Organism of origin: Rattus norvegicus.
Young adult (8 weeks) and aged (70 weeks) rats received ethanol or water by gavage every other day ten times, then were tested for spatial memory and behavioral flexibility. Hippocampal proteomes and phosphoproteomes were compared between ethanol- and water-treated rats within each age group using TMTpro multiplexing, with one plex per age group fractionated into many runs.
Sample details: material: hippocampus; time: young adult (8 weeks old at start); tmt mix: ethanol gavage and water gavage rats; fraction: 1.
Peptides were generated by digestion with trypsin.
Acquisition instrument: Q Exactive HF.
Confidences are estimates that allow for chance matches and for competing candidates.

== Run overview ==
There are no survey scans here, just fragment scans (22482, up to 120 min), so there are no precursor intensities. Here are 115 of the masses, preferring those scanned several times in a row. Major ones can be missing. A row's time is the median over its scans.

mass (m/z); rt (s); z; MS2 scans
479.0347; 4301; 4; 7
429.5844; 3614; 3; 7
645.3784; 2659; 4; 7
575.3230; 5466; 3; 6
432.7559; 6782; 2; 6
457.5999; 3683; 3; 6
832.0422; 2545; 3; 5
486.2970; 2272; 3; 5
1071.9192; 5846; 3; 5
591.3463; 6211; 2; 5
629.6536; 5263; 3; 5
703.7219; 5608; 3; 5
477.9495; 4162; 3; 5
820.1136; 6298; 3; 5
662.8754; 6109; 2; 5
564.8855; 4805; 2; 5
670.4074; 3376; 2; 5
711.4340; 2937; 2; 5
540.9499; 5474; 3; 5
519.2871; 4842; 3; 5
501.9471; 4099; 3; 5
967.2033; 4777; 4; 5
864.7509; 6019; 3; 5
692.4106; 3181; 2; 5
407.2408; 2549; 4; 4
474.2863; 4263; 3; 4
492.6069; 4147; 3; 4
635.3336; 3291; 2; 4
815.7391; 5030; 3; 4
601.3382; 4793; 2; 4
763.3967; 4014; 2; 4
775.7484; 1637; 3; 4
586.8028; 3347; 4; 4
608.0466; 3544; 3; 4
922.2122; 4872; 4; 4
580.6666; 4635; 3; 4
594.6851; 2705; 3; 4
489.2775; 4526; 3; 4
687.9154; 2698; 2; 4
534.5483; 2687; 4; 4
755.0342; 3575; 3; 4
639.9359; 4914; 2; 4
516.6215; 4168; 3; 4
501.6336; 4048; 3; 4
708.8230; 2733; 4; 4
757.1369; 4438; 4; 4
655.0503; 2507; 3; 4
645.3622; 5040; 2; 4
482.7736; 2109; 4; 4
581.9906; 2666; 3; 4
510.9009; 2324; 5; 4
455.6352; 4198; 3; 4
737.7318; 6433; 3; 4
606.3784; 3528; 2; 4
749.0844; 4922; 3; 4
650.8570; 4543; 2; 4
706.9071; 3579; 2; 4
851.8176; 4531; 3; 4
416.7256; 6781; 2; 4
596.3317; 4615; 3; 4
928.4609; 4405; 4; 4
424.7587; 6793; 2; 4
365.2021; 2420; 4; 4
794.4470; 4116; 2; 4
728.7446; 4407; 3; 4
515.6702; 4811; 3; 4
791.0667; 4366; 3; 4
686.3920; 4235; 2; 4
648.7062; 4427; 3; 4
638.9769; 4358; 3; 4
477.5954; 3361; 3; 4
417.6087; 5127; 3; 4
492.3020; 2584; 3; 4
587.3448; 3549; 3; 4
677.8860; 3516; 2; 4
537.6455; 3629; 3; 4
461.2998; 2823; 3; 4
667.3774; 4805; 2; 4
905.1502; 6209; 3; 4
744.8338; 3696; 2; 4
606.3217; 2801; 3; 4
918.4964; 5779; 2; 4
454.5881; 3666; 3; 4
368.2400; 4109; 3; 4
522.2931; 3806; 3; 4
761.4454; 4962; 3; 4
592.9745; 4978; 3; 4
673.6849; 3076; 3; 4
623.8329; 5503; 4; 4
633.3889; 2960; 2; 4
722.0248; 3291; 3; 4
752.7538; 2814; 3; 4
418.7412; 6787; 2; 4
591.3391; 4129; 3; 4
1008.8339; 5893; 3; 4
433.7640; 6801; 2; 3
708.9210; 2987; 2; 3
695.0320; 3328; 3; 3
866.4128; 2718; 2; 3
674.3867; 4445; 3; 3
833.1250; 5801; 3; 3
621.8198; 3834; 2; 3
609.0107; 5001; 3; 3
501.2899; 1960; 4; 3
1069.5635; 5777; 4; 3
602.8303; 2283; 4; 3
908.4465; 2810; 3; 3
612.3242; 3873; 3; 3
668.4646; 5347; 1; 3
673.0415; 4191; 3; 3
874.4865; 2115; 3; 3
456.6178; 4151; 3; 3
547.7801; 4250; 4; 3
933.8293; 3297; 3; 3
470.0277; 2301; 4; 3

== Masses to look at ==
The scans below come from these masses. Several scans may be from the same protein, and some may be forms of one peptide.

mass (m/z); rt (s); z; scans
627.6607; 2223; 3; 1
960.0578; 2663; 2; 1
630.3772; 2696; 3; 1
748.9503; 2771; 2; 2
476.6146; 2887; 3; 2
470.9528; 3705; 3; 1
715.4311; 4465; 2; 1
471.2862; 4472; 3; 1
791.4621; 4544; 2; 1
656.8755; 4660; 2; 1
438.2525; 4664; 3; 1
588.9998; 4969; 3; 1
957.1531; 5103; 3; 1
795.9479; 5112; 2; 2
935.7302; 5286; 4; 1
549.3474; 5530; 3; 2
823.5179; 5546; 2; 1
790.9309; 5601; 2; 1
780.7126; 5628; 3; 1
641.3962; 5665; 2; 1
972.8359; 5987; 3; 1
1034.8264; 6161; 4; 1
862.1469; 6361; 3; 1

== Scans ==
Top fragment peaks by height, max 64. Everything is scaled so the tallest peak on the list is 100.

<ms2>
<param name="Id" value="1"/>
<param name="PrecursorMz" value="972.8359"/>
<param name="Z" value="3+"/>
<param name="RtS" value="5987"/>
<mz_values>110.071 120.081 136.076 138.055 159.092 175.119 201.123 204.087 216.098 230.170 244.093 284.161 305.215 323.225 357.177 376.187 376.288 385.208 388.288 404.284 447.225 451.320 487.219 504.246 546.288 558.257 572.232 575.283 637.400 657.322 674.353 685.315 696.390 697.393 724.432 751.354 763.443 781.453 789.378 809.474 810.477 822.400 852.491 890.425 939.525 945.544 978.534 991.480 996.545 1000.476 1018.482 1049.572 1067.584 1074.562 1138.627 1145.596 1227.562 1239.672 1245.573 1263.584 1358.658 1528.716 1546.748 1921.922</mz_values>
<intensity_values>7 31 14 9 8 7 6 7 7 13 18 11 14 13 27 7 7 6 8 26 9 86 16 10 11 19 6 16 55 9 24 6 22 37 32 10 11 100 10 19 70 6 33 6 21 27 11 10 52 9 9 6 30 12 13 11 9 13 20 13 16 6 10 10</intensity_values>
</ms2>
Proposed sequence: QDLFAVDTQTGSITSLTAAGSAGSWK(+304.21)
Probability: 99%
From: Acylamino-acid-releasing enzyme (Apeh, P13676)
Matched peaks:
781.453: y4+
451.320: y1+
637.400: y2+
996.545: y7+
852.491: y5+
724.432: y3+
120.081: F immonium
1067.584: y8+
357.177: b3+
674.353: b6+
939.525: y6+
1245.573: b12-H2O+
558.257: b5-NH3+
244.093: b2+
1358.658: b13-H2O+
487.219: b4-NH3+
575.283: b5+
305.215: tag ion
1263.584: b12+
1138.627: y9+
1239.672: y10+
763.443: y4-H2O+
978.534: y7-H2O+
789.378: b7+
504.246: b4+
1546.748: b15-H2O+
657.322: b6-NH3+
447.225: DLFA internal
1018.482: b9+
1000.476: b9-H2O+
159.092: W immonium
376.187: DLF internal
216.098: a2+
890.425: b8+
1049.572: y8-H2O+
201.123: SI internal

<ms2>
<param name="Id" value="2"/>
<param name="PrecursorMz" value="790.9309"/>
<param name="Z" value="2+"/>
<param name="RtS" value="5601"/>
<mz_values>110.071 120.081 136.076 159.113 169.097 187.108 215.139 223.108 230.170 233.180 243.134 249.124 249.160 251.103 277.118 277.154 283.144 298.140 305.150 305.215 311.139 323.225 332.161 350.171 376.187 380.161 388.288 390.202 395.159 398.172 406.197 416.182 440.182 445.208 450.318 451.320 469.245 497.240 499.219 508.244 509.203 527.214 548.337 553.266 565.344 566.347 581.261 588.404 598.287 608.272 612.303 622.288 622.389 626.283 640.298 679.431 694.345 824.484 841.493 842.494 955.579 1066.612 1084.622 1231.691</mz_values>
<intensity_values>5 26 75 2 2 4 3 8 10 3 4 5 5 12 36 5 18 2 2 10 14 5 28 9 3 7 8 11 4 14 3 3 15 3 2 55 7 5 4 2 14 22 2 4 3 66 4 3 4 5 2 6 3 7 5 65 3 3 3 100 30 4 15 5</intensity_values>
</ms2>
Proposed sequence: VSYFEIYLDK(+304.21)
Probability: 99%
From: Kinesin-1 heavy chain (Kif5b, Q2PQA9) (or a close relative)
Matched peaks:
842.494: y4+
136.076: Y immonium
566.347: y2+
679.431: y3+
451.320: y1+
277.118: FE internal
955.579: y5+
332.161: b3-H2O+
120.081: F immonium
527.214: SYFE internal
283.144: YF-CO internal
440.182: YFE internal
1084.622: y6+
311.139: YF internal
398.172: SYF internal
251.103: SY internal
390.202: FEI internal
305.215: tag ion
350.171: b3+
223.108: SY-CO internal
469.245: a4+
626.283: b5+
380.161: SYF-H2O internal
249.124: FE-CO internal
277.154: IY internal
1231.691: y7+
608.272: b5-H2O+
249.160: IY-CO internal
497.240: b4+
187.108: b2+
553.266: YFEI internal
243.134: EI internal
598.287: a5+
1066.612: y6-H2O+
215.139: EI-CO internal
824.484: y4-H2O+
406.197: EIY internal
169.097: b2-H2O+
159.113: a2+
548.337: y2-H2O+

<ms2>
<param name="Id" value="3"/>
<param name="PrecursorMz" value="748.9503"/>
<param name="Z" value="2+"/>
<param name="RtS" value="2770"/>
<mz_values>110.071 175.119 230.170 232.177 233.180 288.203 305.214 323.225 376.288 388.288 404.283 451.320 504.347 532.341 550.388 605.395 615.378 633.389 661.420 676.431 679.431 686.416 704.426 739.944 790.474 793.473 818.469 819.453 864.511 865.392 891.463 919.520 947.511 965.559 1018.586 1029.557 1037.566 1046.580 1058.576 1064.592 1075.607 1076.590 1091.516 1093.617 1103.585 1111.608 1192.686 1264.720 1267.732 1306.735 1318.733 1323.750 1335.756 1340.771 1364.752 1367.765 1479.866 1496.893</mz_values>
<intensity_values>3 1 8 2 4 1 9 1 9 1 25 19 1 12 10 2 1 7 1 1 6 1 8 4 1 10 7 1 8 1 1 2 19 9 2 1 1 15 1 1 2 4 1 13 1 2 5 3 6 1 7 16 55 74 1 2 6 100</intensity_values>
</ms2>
Proposed sequence: (+304.21)-VQTANEVK(+304.21)
Probability: 99%
From: Kinesin-1 heavy chain (Kif5b, Q2PQA9)
Matched peaks:
1496.893: precursor+
404.283: b1+
451.320: y1+
947.511: b6+
1046.580: b7+
1093.617: y7+
532.341: b2+
793.473: y4+
550.388: y2+
965.559: y6+
376.288: a1+
305.214: tag ion
704.426: b4+
864.511: y5+
818.469: b5+
633.389: b3+
679.431: y3+
1076.590: y7-NH3+
739.944: precursor-H2O++
919.520: a6+
1075.607: y7-H2O+
1018.586: a7+
605.395: a3+
686.416: b4-H2O+
1029.557: b7-NH3+
676.431: a4+
615.378: b3-H2O+
661.420: y3-H2O+
504.347: a2+
790.474: a5+

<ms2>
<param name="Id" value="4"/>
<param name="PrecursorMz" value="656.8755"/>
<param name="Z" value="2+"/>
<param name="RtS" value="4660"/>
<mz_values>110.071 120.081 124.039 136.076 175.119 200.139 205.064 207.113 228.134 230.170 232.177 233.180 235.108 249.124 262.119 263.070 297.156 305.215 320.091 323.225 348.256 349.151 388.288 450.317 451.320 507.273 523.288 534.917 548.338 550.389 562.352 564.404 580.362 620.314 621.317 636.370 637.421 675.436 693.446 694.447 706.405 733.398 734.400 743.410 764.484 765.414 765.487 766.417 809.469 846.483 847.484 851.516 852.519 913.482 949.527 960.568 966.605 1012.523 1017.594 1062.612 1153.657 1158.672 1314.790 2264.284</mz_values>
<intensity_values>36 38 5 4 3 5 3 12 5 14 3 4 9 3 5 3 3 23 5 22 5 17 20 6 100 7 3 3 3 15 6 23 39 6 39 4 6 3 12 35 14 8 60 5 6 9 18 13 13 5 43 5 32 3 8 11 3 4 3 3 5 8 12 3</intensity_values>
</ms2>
Proposed sequence: SFNLSALEK(+304.21)
Probability: 99%
From: Acylamino-acid-releasing enzyme (Apeh, P13676)
Matched peaks:
451.320: y1+
580.362: y2+
120.081: F immonium
305.215: tag ion
349.151: b3+
693.446: y3+
207.113: a2+
235.108: b2+
562.352: y2-H2O+
764.484: y4+
851.516: y5+
675.436: y3-H2O+

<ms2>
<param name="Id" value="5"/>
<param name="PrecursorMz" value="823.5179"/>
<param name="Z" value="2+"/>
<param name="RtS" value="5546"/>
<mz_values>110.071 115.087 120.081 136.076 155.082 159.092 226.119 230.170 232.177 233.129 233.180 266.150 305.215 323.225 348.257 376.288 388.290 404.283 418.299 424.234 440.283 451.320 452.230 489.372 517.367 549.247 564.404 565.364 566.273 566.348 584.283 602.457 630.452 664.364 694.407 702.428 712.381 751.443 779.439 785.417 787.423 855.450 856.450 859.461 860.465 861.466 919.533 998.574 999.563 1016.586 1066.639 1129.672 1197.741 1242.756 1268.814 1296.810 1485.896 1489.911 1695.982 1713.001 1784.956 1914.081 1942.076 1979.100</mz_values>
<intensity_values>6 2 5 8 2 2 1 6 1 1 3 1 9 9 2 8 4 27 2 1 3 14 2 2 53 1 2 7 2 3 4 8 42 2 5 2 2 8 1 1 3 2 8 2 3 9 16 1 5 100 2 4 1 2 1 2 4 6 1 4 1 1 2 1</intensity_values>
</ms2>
Proposed sequence: (+304.21)-VLIPPAWNK(+304.21)
Probability: 99%
From: WD repeat and FYVE domain-containing protein 3 (Wdfy3, A0A8I6A7K7)
Matched peaks:
1016.586: y6+
517.367: b2+
630.452: b3+
404.283: b1+
919.533: y5+
451.320: y1+
305.215: tag ion
751.443: y3+
376.288: a1+
602.457: a3+
565.364: y2+
999.563: y6-NH3+
1129.672: y7+
489.372: a2+
566.273: PPAWN internal
452.230: PPAW internal
159.092: W immonium
1242.756: y8+
266.150: PPA internal

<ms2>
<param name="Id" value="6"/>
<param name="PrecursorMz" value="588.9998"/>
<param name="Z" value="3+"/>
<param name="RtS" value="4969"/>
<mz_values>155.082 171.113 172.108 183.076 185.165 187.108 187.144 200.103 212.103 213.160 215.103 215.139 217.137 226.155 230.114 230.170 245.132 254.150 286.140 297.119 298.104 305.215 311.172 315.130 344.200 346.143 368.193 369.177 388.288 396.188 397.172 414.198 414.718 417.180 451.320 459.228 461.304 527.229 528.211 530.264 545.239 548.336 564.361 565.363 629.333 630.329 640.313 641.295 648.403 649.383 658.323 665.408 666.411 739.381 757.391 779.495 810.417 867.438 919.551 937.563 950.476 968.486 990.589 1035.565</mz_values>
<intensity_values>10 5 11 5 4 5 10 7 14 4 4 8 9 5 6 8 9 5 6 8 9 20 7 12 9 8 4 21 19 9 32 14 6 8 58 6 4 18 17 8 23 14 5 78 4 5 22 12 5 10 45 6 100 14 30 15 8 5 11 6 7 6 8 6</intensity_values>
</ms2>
Proposed sequence: QADVMIVAGTLTNK(+304.21)
Probability: 99%
From: NADH dehydrogenase [ubiquinone] iron-sulfur protein 7, mitochondrial (Ndufs7, F7ELE5)
Matched peaks:
666.411: y3+
565.363: y2+
451.320: y1+
658.323: b6+
397.172: b4-NH3+
757.391: b7+
545.239: b5+
640.313: b6-H2O+
305.215: tag ion
527.229: b5-H2O+
528.211: b5-NH3+
779.495: y4+
212.103: AGT-H2O internal
548.336: y2-NH3+
414.198: b4+
739.381: b7-H2O+
641.295: b6-NH3+
315.130: b3+
919.551: y6-H2O+
172.108: a2+
187.144: TL-CO internal
649.383: y3-NH3+
298.104: b3-NH3+
245.132: MI internal
396.188: b4-H2O+
344.200: VMI internal
217.137: MI-CO internal
810.417: b8-H2O+
297.119: b3-H2O+
346.143: DVM internal
417.180: ADVM internal
990.589: y7-H2O+
215.139: TL internal
200.103: b2+
459.228: DVMI internal
968.486: b10-H2O+
937.563: y6+
230.114: AGT internal
286.140: ADV internal
187.108: DV-CO internal
171.113: VA internal
630.329: a6+
648.403: y3-H2O+
183.076: b2-NH3+
867.438: b9-H2O+
215.103: DV internal
213.160: IV internal
185.165: IV-CO internal

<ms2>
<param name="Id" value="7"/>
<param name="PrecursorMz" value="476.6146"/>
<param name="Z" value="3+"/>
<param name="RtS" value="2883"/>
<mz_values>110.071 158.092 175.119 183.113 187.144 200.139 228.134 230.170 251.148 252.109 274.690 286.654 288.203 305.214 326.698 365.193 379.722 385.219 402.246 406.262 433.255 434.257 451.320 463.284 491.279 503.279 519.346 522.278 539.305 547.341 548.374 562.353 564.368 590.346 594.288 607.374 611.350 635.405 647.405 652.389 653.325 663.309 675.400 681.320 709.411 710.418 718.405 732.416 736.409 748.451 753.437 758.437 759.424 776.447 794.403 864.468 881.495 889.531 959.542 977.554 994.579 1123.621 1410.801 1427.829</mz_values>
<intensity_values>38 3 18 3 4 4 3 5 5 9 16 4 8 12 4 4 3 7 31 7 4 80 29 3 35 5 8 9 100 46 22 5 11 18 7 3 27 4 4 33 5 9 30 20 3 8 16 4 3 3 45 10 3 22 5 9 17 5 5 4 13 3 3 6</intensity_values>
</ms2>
Proposed sequence: (+304.21)-ELQTLHNLR
Probability: 99%
From: Kinesin-1 heavy chain (Kif5b, Q2PQA9) (or a close relative)
Matched peaks:
539.305: y4+
434.257: b1+
547.341: b2+
753.437: y6+
110.071: H immonium
652.389: y5+
402.246: y3+
675.400: b3+
776.447: b4+
175.119: y1+
881.495: y7+
994.579: y8+
305.214: tag ion
758.437: b4-H2O+
864.468: y7-NH3+
252.109: HN internal
522.278: y4-NH3+
288.203: y2+
519.346: a2+
385.219: y3-NH3+
406.262: a1+
1427.829: precursor+
889.531: b5+
251.148: LH internal
326.698: y5++
977.554: y8-NH3+
365.193: LHN internal
200.139: NL-CO internal
647.405: a3+
736.409: y6-NH3+
748.451: a4+
759.424: b4-NH3+
228.134: NL internal
158.092: y1-NH3+

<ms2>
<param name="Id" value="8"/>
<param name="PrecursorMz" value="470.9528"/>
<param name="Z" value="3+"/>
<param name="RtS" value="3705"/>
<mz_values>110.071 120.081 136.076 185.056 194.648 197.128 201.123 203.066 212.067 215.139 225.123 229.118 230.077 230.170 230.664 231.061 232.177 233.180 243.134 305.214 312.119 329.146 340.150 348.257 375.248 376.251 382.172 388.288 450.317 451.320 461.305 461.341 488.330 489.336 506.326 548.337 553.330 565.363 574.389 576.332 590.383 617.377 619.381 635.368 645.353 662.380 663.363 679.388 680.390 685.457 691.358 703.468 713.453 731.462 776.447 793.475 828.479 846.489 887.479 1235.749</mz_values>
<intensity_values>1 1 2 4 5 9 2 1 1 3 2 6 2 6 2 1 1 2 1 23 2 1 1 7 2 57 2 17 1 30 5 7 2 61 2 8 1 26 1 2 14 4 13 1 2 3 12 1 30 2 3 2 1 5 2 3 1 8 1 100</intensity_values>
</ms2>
Proposed sequence: (+304.21)-AIEIDNK(+304.21)
Probability: 99%
From: Mitochondrial import receptor subunit TOM70 (Tomm70, Q75Q39)
Matched peaks:
489.336: b2+
376.251: b1+
451.320: y1+
680.390: y3+
565.363: y2+
305.214: tag ion
590.383: a3+
663.363: y3-NH3+
548.337: y2-NH3+
846.489: b5+
348.257: a1+
461.341: a2+
229.118: ID internal
731.462: b4+
662.380: y3-H2O+
793.475: y4+
215.139: IE-CO internal
225.123: IE-H2O internal
230.077: DN internal
201.123: ID-CO internal
703.468: a4+
776.447: y4-NH3+
243.134: IE internal
828.479: b5-H2O+
713.453: b4-H2O+

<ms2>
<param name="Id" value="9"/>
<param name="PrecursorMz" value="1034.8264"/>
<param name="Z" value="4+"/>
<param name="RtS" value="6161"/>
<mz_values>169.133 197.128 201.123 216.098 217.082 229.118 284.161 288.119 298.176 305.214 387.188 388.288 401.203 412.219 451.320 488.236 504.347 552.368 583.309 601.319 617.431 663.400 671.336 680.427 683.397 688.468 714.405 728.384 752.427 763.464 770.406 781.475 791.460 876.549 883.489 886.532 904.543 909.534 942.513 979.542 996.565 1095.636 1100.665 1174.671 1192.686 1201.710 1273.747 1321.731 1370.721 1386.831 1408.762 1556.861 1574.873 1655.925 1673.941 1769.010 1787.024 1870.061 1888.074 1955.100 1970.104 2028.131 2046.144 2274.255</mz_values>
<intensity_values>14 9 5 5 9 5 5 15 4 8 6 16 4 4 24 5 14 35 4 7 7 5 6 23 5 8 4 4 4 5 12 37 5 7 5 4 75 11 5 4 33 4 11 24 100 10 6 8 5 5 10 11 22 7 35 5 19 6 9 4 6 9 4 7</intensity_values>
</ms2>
Proposed sequence: SEAIAK(+304.21)PVTSNTAVLTTGLDLLDLSEPVSQTQTK(+304.21)
Probability: 99%
From: PEX5-related protein (Pex5l, Q925N3)
Matched peaks:
1192.686: y8+
904.543: b6+
781.475: y4+
1673.941: b14+
552.368: y2+
996.565: y6+
1174.671: y8-H2O+
451.320: y1+
680.427: y3+
1574.873: b13+
1787.024: b15+
288.119: b3+
504.347: AK(+304.21) internal
169.133: PV-CO internal
1556.861: b13-H2O+
1100.665: b8+
909.534: y5+
1201.710: b9+
1408.762: y10+
217.082: b2+
2028.131: b18-H2O+
1888.074: b16+
197.128: PV internal
1321.731: y9+
305.214: tag ion
688.468: AIAK(+304.21) internal
1655.925: b14-H2O+
617.431: IAK(+304.21) internal
876.549: a6+
2274.255: b20+
387.188: TGLD internal
1870.061: b16-H2O+
1769.010: b15-H2O+
201.123: VT internal
229.118: LD internal
216.098: NT internal
663.400: y3-NH3+
284.161: PVS internal
763.464: y4-H2O+
886.532: b6-H2O+
412.219: PVSQ internal
2046.144: b18+
752.427: b12++
979.542: y6-NH3+
298.176: PVT internal
1095.636: y7+
401.203: b4+

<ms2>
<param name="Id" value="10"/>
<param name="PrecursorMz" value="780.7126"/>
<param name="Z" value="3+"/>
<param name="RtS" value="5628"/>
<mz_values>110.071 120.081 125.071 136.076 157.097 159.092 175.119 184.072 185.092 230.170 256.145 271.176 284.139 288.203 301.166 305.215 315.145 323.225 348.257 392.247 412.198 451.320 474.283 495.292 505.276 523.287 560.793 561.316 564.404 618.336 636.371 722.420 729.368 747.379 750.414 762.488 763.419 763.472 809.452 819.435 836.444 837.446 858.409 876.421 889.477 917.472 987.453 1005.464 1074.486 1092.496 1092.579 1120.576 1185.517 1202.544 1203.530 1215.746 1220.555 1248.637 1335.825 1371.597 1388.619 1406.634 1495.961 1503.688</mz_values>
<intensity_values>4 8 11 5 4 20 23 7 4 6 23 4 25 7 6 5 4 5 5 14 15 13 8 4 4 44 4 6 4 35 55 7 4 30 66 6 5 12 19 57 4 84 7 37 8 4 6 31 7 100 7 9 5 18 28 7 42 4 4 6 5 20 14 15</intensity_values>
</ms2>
Proposed sequence: (+304.21)-SMLNSPWQSEEEGSWLR
Probability: 99%
From: WD repeat and FYVE domain-containing protein 3 (Wdfy3, A0A8I6A7K7)
Matched peaks:
1092.496: y9+
837.446: b5+
750.414: b4+
819.435: b5-H2O+
636.371: b3+
523.287: b2+
1220.555: y10+
876.421: y7+
618.336: y5+
1005.464: y8+
747.379: y6+
1203.530: y10-NH3+
284.139: PW internal
175.119: y1+
256.145: PW-CO internal
159.092: W immonium
1406.634: y11+
809.452: a5+
1202.544: y10-H2O+
1503.688: y12+
412.198: PWQ internal
392.247: b1+
1120.576: b7+
474.283: y3+
1074.486: y9-H2O+
1092.579: a7+
858.409: y7-H2O+
722.420: a4+
288.203: y2+
987.453: y8-H2O+
561.316: y4+
305.215: tag ion
1388.619: y11-H2O+
271.176: y2-NH3+
315.145: WQ internal
729.368: y6-H2O+
157.097: SP-CO internal
505.276: b2-H2O+
1248.637: b8+
917.472: b6-NH3+
495.292: a2+
185.092: SP internal

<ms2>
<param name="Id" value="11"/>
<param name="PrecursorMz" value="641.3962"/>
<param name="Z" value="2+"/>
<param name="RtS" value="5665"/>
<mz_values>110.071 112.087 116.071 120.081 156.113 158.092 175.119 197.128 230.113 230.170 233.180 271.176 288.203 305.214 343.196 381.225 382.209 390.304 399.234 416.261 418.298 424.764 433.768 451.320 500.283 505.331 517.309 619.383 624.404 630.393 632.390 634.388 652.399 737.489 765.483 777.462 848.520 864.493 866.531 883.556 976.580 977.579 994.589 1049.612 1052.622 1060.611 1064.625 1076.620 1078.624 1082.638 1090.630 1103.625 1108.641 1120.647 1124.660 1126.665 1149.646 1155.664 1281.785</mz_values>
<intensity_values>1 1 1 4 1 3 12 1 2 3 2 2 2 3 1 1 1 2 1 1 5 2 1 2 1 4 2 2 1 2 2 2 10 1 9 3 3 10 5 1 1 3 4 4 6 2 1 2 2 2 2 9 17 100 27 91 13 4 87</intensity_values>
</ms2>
Proposed sequence: (+304.21)-LSFLTQLR
Probability: 99%
From: WD repeat and FYVE domain-containing protein 3 (Wdfy3, A0A8I6A7K7)
Matched peaks:
1281.785: precursor+
175.119: y1+
864.493: y7+
652.399: b3+
765.483: b4+
418.298: b1+
866.531: b5+
994.589: b6+
120.081: F immonium
505.331: b2+
305.214: tag ion
848.520: b5-H2O+
158.092: y1-NH3+
777.462: y6+
390.304: a1+
271.176: y2-NH3+
517.309: y4+
630.393: y5+
288.203: y2+
632.390: precursor-H2O++
634.388: b3-H2O+
976.580: b6-H2O+
624.404: a3+
416.261: y3+
500.283: y4-NH3+
737.489: a4+
112.087: R-NH3 immonium
399.234: y3-NH3+

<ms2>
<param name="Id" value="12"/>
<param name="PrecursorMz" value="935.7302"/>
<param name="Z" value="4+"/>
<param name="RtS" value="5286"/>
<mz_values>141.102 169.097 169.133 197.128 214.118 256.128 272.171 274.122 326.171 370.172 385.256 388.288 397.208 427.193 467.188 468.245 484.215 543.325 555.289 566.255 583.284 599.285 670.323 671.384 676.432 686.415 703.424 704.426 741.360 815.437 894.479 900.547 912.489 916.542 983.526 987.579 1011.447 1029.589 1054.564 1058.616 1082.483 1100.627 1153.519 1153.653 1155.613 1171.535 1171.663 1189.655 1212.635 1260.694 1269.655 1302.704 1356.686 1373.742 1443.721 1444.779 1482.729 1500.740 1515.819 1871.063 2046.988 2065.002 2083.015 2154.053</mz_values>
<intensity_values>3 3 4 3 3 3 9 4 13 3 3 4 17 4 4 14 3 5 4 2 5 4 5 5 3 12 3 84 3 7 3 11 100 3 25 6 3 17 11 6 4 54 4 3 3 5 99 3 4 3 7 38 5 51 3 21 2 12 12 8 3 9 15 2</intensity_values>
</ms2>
Proposed sequence: (+42.01)-AASK(+304.21)PVEAAMAAAAAPASGNGVGSSGGTAAPGSGAGTLPR
Probability: 99%
From: Mitochondrial import receptor subunit TOM70 (Tomm70, Q75Q39)
Matched peaks:
912.489: y10+
1171.663: b9+
704.426: b4+
1100.627: b8+
1373.742: b11+
1302.704: b10+
983.526: y11+
1444.779: b12+
397.208: PVEA internal
1029.589: b7+
2083.015: y25+
468.245: PVEAA internal
326.171: PVE internal
686.415: b4-H2O+
1500.740: y18+
1515.819: b13+
1054.564: y12+
900.547: b6+
272.171: y2+
2065.002: y25-H2O+
1269.655: y15+
815.437: y9+
671.384: y7+
1356.686: y16+
543.325: y5+
1212.635: y14+
427.193: PASGN internal
599.285: PVEAAM internal
274.122: AAM internal
169.133: PV-CO internal
1155.613: y13+
169.097: AP internal
484.215: PASGNG internal
197.128: PV internal
1153.653: b9-H2O+
214.118: AAA internal
894.479: y10-H2O+
385.256: y3+
1443.721: y17+
370.172: PGSGA internal
676.432: a4+
256.128: PAS internal
141.102: AP-CO internal
1482.729: y18-H2O+
2154.053: y26+

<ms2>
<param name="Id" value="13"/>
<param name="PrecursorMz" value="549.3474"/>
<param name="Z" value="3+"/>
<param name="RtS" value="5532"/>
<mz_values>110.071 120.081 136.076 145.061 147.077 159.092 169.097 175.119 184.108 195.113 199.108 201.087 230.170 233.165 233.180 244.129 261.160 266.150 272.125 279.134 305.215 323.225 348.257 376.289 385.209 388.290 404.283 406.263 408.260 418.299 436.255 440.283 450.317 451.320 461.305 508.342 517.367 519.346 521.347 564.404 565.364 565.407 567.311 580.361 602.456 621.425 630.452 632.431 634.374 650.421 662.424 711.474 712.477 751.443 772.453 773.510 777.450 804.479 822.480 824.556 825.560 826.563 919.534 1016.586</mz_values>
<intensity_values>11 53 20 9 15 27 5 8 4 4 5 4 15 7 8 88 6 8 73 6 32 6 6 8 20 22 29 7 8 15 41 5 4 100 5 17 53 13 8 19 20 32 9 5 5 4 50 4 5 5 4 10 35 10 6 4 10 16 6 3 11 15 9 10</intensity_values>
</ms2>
Same neutral mass as scan 5, at another charge and at about the same time. Shared peaks include scan 5's b1+, b2+, b3+, y1+, y2+, y3+, y5+ and y6+.
Proposed sequence: (+304.21)-VLIPPAWNK(+304.21)
Probability: 99%
From: WD repeat and FYVE domain-containing protein 3 (Wdfy3, A0A8I6A7K7)
Matched peaks:
451.320: y1+
517.367: b2+
630.452: b3+
305.215: tag ion
404.283: b1+
159.092: W immonium
565.364: y2+
1016.586: y6+
751.443: y3+
919.534: y5+
376.289: a1+
266.150: PPA internal
822.480: y4+
602.456: a3+
824.556: b5+

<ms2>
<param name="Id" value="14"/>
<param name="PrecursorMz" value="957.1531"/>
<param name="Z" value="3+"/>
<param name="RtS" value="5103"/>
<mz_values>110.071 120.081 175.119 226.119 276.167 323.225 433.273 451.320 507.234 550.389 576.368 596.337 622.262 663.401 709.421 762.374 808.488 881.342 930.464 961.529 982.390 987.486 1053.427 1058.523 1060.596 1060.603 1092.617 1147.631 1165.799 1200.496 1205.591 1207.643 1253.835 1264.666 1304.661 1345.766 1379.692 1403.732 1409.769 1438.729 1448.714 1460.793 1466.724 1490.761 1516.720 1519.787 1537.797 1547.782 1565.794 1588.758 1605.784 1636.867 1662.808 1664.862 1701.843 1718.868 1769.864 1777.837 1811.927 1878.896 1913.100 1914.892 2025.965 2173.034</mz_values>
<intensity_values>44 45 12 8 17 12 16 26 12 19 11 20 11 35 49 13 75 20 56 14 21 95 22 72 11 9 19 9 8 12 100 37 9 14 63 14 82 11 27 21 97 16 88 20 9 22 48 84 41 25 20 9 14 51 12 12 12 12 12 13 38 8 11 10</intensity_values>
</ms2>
Proposed sequence: (+304.21)-QYLVFHDGDSVVFAGPAGNSVETR
Probability: 99%
From: Acylamino-acid-releasing enzyme (Apeh, P13676)
Matched peaks:
1205.591: y12+
1448.714: b10-H2O+
987.486: y10+
1466.724: b10+
1547.782: b11-H2O+
1379.692: b9+
808.488: b4+
1058.523: y11+
1304.661: y13+
930.464: y9+
1664.862: b12+
709.421: b3+
1537.797: a11+
120.081: F immonium
110.071: H immonium
1565.794: b11+
1207.643: b7+
1588.758: y16-NH3+
1438.729: a10+
596.337: b2+
1490.761: y15+
1605.784: y16+
1092.617: b6+
276.167: y2+
433.273: b1+
1662.808: y17+
1264.666: b8+
762.374: y7+
175.119: y1+
1811.927: b13+
1777.837: y18+
1403.732: y14+
1636.867: a12+
1914.892: y19+
226.119: AGP internal

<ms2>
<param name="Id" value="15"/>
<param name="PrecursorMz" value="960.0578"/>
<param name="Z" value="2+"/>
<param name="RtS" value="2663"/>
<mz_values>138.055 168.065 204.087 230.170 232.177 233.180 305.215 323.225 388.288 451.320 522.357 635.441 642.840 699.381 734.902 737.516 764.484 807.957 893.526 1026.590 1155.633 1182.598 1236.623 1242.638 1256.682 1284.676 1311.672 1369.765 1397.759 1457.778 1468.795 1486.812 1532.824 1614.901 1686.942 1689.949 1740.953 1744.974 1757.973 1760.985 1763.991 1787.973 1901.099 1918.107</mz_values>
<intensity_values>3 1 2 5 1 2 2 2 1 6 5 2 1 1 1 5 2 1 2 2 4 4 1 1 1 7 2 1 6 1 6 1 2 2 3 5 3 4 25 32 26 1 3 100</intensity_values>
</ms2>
Proposed sequence: (+304.21)-K(+304.21)C(+57.02)EEEIAK(+304.21)
Probability: 99%
From: Kinesin-1 heavy chain (Kif5b, Q2PQA9)
Matched peaks:
1284.676: b5+
451.320: y1+
1397.759: b6+
1468.795: b7+
737.516: b1+
522.357: y2+
1182.598: y7+
1155.633: b4+
305.215: tag ion
635.441: y3+
1026.590: b3+
893.526: y5+
764.484: y4+
642.840: b5++
734.902: b7++
699.381: b6++
1256.682: a5+
1369.765: a6+

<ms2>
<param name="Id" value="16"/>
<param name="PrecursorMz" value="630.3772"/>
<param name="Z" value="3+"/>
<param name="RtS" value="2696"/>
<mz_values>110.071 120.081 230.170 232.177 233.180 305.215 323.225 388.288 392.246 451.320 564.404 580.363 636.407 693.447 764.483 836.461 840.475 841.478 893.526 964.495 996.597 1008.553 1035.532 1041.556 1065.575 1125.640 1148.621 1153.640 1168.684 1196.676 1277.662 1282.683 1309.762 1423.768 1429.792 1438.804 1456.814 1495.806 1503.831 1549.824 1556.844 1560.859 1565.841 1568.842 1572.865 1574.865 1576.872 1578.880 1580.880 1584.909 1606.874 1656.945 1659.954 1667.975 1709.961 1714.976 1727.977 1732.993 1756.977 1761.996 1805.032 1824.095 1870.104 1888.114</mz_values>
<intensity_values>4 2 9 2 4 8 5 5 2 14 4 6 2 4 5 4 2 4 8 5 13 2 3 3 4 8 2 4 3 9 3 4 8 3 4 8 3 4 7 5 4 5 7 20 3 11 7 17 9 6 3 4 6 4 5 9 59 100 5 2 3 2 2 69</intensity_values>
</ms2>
Proposed sequence: no reliable match

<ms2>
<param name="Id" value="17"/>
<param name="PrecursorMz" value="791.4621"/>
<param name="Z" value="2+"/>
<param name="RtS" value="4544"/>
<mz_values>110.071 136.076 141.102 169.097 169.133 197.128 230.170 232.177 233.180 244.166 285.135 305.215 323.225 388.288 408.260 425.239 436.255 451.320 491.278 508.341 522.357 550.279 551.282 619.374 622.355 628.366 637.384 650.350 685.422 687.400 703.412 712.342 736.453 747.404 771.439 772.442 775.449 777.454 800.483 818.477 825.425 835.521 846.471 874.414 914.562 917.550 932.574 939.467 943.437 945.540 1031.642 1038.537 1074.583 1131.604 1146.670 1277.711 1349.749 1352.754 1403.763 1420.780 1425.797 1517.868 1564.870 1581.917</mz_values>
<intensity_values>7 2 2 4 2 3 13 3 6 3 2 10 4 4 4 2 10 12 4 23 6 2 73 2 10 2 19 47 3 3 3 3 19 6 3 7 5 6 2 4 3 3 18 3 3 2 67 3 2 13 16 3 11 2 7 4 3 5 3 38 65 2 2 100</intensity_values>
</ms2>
Proposed sequence: (+304.21)-MDVPVVEGK(+304.21)
Probability: 99%
From: Putative monooxygenase p33MONOX (P33monox, Q5U2R6)
Matched peaks:
1581.917: precursor+
551.282: b2+
932.574: y6+
650.350: b3+
508.341: y2+
637.384: y3+
736.453: y4+
846.471: b5+
1031.642: y7+
945.540: b6+
451.320: y1+
1074.583: b7+
622.355: a3+
305.215: tag ion
436.255: b1+
1146.670: y8+
747.404: b4+
408.260: a1+
818.477: a5+
835.521: y5+
914.562: y6-H2O+
197.128: VP internal
1131.604: b8+
169.133: VP-CO internal
425.239: PVVE internal
619.374: y3-H2O+
917.550: a6+

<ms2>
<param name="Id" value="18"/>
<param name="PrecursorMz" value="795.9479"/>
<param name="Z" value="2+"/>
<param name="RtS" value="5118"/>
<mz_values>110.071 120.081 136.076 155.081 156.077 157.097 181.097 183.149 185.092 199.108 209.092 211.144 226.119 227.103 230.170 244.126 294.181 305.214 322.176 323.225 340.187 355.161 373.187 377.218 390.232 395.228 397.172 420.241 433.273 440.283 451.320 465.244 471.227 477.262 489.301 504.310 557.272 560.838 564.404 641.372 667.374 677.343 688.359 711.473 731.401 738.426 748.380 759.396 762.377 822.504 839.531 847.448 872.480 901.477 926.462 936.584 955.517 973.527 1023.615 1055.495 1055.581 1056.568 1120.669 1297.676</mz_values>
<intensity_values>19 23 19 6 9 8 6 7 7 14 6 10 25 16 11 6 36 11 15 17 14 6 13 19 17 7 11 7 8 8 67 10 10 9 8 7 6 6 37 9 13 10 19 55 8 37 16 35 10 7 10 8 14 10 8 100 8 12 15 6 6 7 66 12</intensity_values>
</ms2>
Proposed sequence: EPLMPSPQFIK(+304.21)
Probability: 99%
From: Mitochondrial import receptor subunit TOM70 (Tomm70, Q75Q39)
Matched peaks:
936.584: y5+
451.320: y1+
1120.669: y7+
711.473: y3+
564.404: y2+
226.119: PQ internal
120.081: F immonium
227.103: b2+
1023.615: y6+
322.176: b3-H2O+
340.187: b3+
199.108: a2+
373.187: PQF internal
305.214: tag ion
211.144: PL internal
471.227: b4+
839.531: y4+
157.097: PS-CO internal
185.092: PS internal
822.504: y4-NH3+
183.149: PL-CO internal
557.272: PSPQF internal
560.838: y7++
209.092: b2-H2O+

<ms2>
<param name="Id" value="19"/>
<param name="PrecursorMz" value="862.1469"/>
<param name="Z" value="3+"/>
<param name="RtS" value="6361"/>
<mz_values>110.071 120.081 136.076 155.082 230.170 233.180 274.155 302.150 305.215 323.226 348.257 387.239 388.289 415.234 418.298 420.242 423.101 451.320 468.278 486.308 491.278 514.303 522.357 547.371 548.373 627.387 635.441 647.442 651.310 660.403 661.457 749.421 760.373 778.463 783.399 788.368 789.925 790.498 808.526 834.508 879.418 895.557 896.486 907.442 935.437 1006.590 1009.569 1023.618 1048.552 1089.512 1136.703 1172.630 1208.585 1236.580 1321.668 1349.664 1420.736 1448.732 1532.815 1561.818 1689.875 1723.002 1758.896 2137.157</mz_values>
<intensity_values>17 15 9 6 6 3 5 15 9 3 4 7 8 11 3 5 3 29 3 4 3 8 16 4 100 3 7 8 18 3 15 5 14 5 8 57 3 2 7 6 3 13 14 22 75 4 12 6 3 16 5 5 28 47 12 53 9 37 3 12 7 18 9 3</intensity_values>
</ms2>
Proposed sequence: (+304.21)-DAC(+57.02)HFPGFLVLQSFLPK(+304.21)
Probability: 99%
From: WD repeat and FYVE domain-containing protein 3 (Wdfy3, A0A8I6A7K7)
Matched peaks:
548.373: y2+
935.437: b5+
788.368: b4+
1349.664: b9+
1236.580: b8+
1448.732: b10+
451.320: y1+
1208.585: a8+
907.442: a5+
651.310: b3+
110.071: H immonium
1089.512: b7+
302.150: FPG internal
120.081: F immonium
661.457: y3+
760.373: a4+
895.557: y5+
1321.668: a9+
1561.818: b11+
415.234: PGFL internal
1758.896: b13-H2O+
1420.736: a10+
305.215: tag ion
514.303: PGFLV internal
808.526: y4+
1689.875: b12+
155.082: PG internal
1023.618: y6+
420.242: b1+
1136.703: y7+
1006.590: y6-NH3+
627.387: PGFLVL internal
491.278: b2+

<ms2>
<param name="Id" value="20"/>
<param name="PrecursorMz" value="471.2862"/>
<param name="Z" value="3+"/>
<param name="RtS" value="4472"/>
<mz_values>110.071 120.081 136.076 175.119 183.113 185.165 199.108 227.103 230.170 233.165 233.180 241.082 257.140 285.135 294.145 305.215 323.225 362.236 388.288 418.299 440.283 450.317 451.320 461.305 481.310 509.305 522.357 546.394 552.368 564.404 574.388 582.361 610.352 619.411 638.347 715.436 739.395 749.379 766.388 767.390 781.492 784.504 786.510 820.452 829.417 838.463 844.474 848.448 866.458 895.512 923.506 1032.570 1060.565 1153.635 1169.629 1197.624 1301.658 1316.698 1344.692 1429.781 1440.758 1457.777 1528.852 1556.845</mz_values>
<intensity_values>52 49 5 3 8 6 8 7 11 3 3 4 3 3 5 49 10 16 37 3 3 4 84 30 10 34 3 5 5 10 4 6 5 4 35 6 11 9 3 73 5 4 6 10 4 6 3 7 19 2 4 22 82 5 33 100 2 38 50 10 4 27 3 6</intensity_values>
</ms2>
Proposed sequence: no peptide assigned

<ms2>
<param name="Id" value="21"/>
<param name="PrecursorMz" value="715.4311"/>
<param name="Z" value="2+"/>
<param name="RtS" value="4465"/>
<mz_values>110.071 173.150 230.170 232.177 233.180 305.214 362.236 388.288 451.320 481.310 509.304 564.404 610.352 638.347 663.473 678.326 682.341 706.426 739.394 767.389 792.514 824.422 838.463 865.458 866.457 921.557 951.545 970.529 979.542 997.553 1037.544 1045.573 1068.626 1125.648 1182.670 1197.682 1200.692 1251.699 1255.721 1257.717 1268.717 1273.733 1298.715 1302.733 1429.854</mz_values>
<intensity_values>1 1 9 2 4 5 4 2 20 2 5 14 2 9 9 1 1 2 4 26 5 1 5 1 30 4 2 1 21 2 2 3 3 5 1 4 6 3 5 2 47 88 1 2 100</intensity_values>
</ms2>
Proposed sequence: (+304.21)-GFEEVIK(+304.21)
Probability: 99%
From: Mitochondrial import receptor subunit TOM70 (Tomm70, Q75Q39)
Matched peaks:
1429.854: precursor+
866.457: b5+
767.389: b4+
979.542: b6+
451.320: y1+
564.404: y2+
638.347: b3+
663.473: y3+
792.514: y4+
838.463: a5+
509.304: b2+
305.214: tag ion
362.236: b1+
921.557: y5+
739.394: a4+
1068.626: y6+
481.310: a2+
610.352: a3+
706.426: precursor-H2O++
951.545: a6+

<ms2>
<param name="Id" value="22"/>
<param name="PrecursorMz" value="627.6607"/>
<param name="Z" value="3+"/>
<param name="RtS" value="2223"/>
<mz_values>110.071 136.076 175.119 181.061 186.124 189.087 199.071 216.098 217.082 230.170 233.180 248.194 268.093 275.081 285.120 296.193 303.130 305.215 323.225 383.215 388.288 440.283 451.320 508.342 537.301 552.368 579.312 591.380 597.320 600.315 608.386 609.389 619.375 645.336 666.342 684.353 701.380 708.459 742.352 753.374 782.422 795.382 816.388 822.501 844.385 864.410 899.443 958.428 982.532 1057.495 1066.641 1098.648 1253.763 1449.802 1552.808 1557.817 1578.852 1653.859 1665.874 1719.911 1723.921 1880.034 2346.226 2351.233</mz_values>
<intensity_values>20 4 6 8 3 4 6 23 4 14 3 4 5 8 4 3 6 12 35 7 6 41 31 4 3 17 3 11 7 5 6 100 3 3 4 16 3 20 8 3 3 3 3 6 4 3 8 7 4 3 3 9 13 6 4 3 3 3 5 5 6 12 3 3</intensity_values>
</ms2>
Proposed sequence: (+304.21)-SQSEYC(+57.02)NVGTK(+304.21)
Probability: 99%
From: WD repeat and FYVE domain-containing protein 3 (Wdfy3, A0A8I6A7K7)
Matched peaks:
609.389: y3+
451.320: y1+
708.459: y4+
552.368: y2+
305.215: tag ion
591.380: y3-H2O+
899.443: b5+
822.501: y5+
136.076: Y immonium
982.532: y6+
296.193: y3-H2O++

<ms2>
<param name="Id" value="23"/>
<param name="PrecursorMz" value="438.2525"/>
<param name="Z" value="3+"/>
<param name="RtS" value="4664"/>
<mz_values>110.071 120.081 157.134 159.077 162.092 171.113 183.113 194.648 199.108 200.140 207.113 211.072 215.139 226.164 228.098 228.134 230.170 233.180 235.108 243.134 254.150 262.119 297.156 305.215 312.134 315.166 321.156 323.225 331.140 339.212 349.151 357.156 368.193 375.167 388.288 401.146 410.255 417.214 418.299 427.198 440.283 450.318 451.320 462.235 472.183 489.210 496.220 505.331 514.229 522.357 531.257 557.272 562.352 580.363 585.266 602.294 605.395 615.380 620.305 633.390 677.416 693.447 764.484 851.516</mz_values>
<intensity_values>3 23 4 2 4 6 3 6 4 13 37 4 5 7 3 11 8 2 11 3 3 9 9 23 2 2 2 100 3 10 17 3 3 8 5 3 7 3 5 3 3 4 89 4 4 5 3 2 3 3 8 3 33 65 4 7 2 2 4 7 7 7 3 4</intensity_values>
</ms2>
Same neutral mass as scan 4, at another charge and at about the same time. Shared peaks include that scan's b2+, b3+, y1+, y2+, y3+, y4+ and y5+.
Proposed sequence: SFNLSALEK(+304.21)
Probability: 99%
From: Acylamino-acid-releasing enzyme (Apeh, P13676)
Matched peaks:
451.320: y1+
580.363: y2+
207.113: a2+
562.352: y2-H2O+
305.215: tag ion
120.081: F immonium
349.151: b3+
200.140: NL-CO internal
235.108: b2+
228.134: NL internal
262.119: FN internal
297.156: NLS-H2O internal
531.257: b5-H2O+
226.164: y1++
602.294: b6-H2O+
693.447: y3+
215.139: LE-CO internal
462.235: b4+
620.305: b6+
851.516: y5+
764.484: y4+
243.134: LE internal
331.140: b3-H2O+
321.156: a3+
159.077: SA internal
315.166: NLS internal

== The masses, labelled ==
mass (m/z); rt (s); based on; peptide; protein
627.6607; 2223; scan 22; (+304.21)-SQSEYC(+57.02)NVGTK(+304.21); Wdfy3
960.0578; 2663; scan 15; (+304.21)-K(+304.21)C(+57.02)EEEIAK(+304.21); Kif5b
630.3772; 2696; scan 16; unlabelled; -
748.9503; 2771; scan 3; (+304.21)-VQTANEVK(+304.21); Kif5b
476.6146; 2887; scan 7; (+304.21)-ELQTLHNLR; Kif5b (or a close relative)
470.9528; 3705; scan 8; (+304.21)-AIEIDNK(+304.21); Tomm70
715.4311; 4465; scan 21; (+304.21)-GFEEVIK(+304.21); Tomm70
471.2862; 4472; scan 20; unlabelled; -
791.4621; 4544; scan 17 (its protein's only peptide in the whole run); (+304.21)-MDVPVVEGK(+304.21); P33monox (rests on one peptide)
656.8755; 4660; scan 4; SFNLSALEK(+304.21); Apeh
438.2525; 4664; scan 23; SFNLSALEK(+304.21); Apeh
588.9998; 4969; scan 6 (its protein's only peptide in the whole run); QADVMIVAGTLTNK(+304.21); Ndufs7 (rests on one peptide)
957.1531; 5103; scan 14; (+304.21)-QYLVFHDGDSVVFAGPAGNSVETR; Apeh
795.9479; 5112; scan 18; EPLMPSPQFIK(+304.21); Tomm70
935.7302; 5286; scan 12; (+42.01)-AASK(+304.21)PVEAAMAAAAAPASGNGVGSSGGTAAPGSGAGTLPR; Tomm70
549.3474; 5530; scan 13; (+304.21)-VLIPPAWNK(+304.21); Wdfy3
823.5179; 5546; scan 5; (+304.21)-VLIPPAWNK(+304.21); Wdfy3
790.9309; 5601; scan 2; VSYFEIYLDK(+304.21); Kif5b (or a close relative)
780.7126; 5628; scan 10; (+304.21)-SMLNSPWQSEEEGSWLR; Wdfy3
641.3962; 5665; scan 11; (+304.21)-LSFLTQLR; Wdfy3
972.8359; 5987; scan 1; QDLFAVDTQTGSITSLTAAGSAGSWK(+304.21); Apeh
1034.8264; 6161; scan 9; SEAIAK(+304.21)PVTSNTAVLTTGLDLLDLSEPVSQTQTK(+304.21); Pex5l
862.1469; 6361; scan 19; (+304.21)-DAC(+57.02)HFPGFLVLQSFLPK(+304.21); Wdfy3

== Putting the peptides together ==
- Scans 1, 4, 14 and 23: 3 peptides of Acylamino-acid-releasing enzyme (Apeh, P13676). These scans cover residues 66-89, 132-140 and 386-411 of its 732 residues.
- Scans 2, 3, 7 and 15: 4 peptides of Kinesin-1 heavy chain (Kif5b, Q2PQA9). These scans cover residues 132-141, 420-427, 691-698 and 792-800 of its 963 residues. 2 of the peptides could also come from a close relative.
- Scans 5, 10, 11, 13, 19 and 22: 5 peptides of WD repeat and FYVE domain-containing protein 3 (Wdfy3, A0A8I6A7K7). These scans cover residues 1749-1765, 1849-1865, 1940-1950, 3041-3049 and 3160-3167 of its 3525 residues.
- Scans 8, 12, 18 and 21: 4 peptides of Mitochondrial import receptor subunit TOM70 (Tomm70, Q75Q39). These scans cover residues 2-41, 250-260, 466-472 and 539-545 of its 610 residues.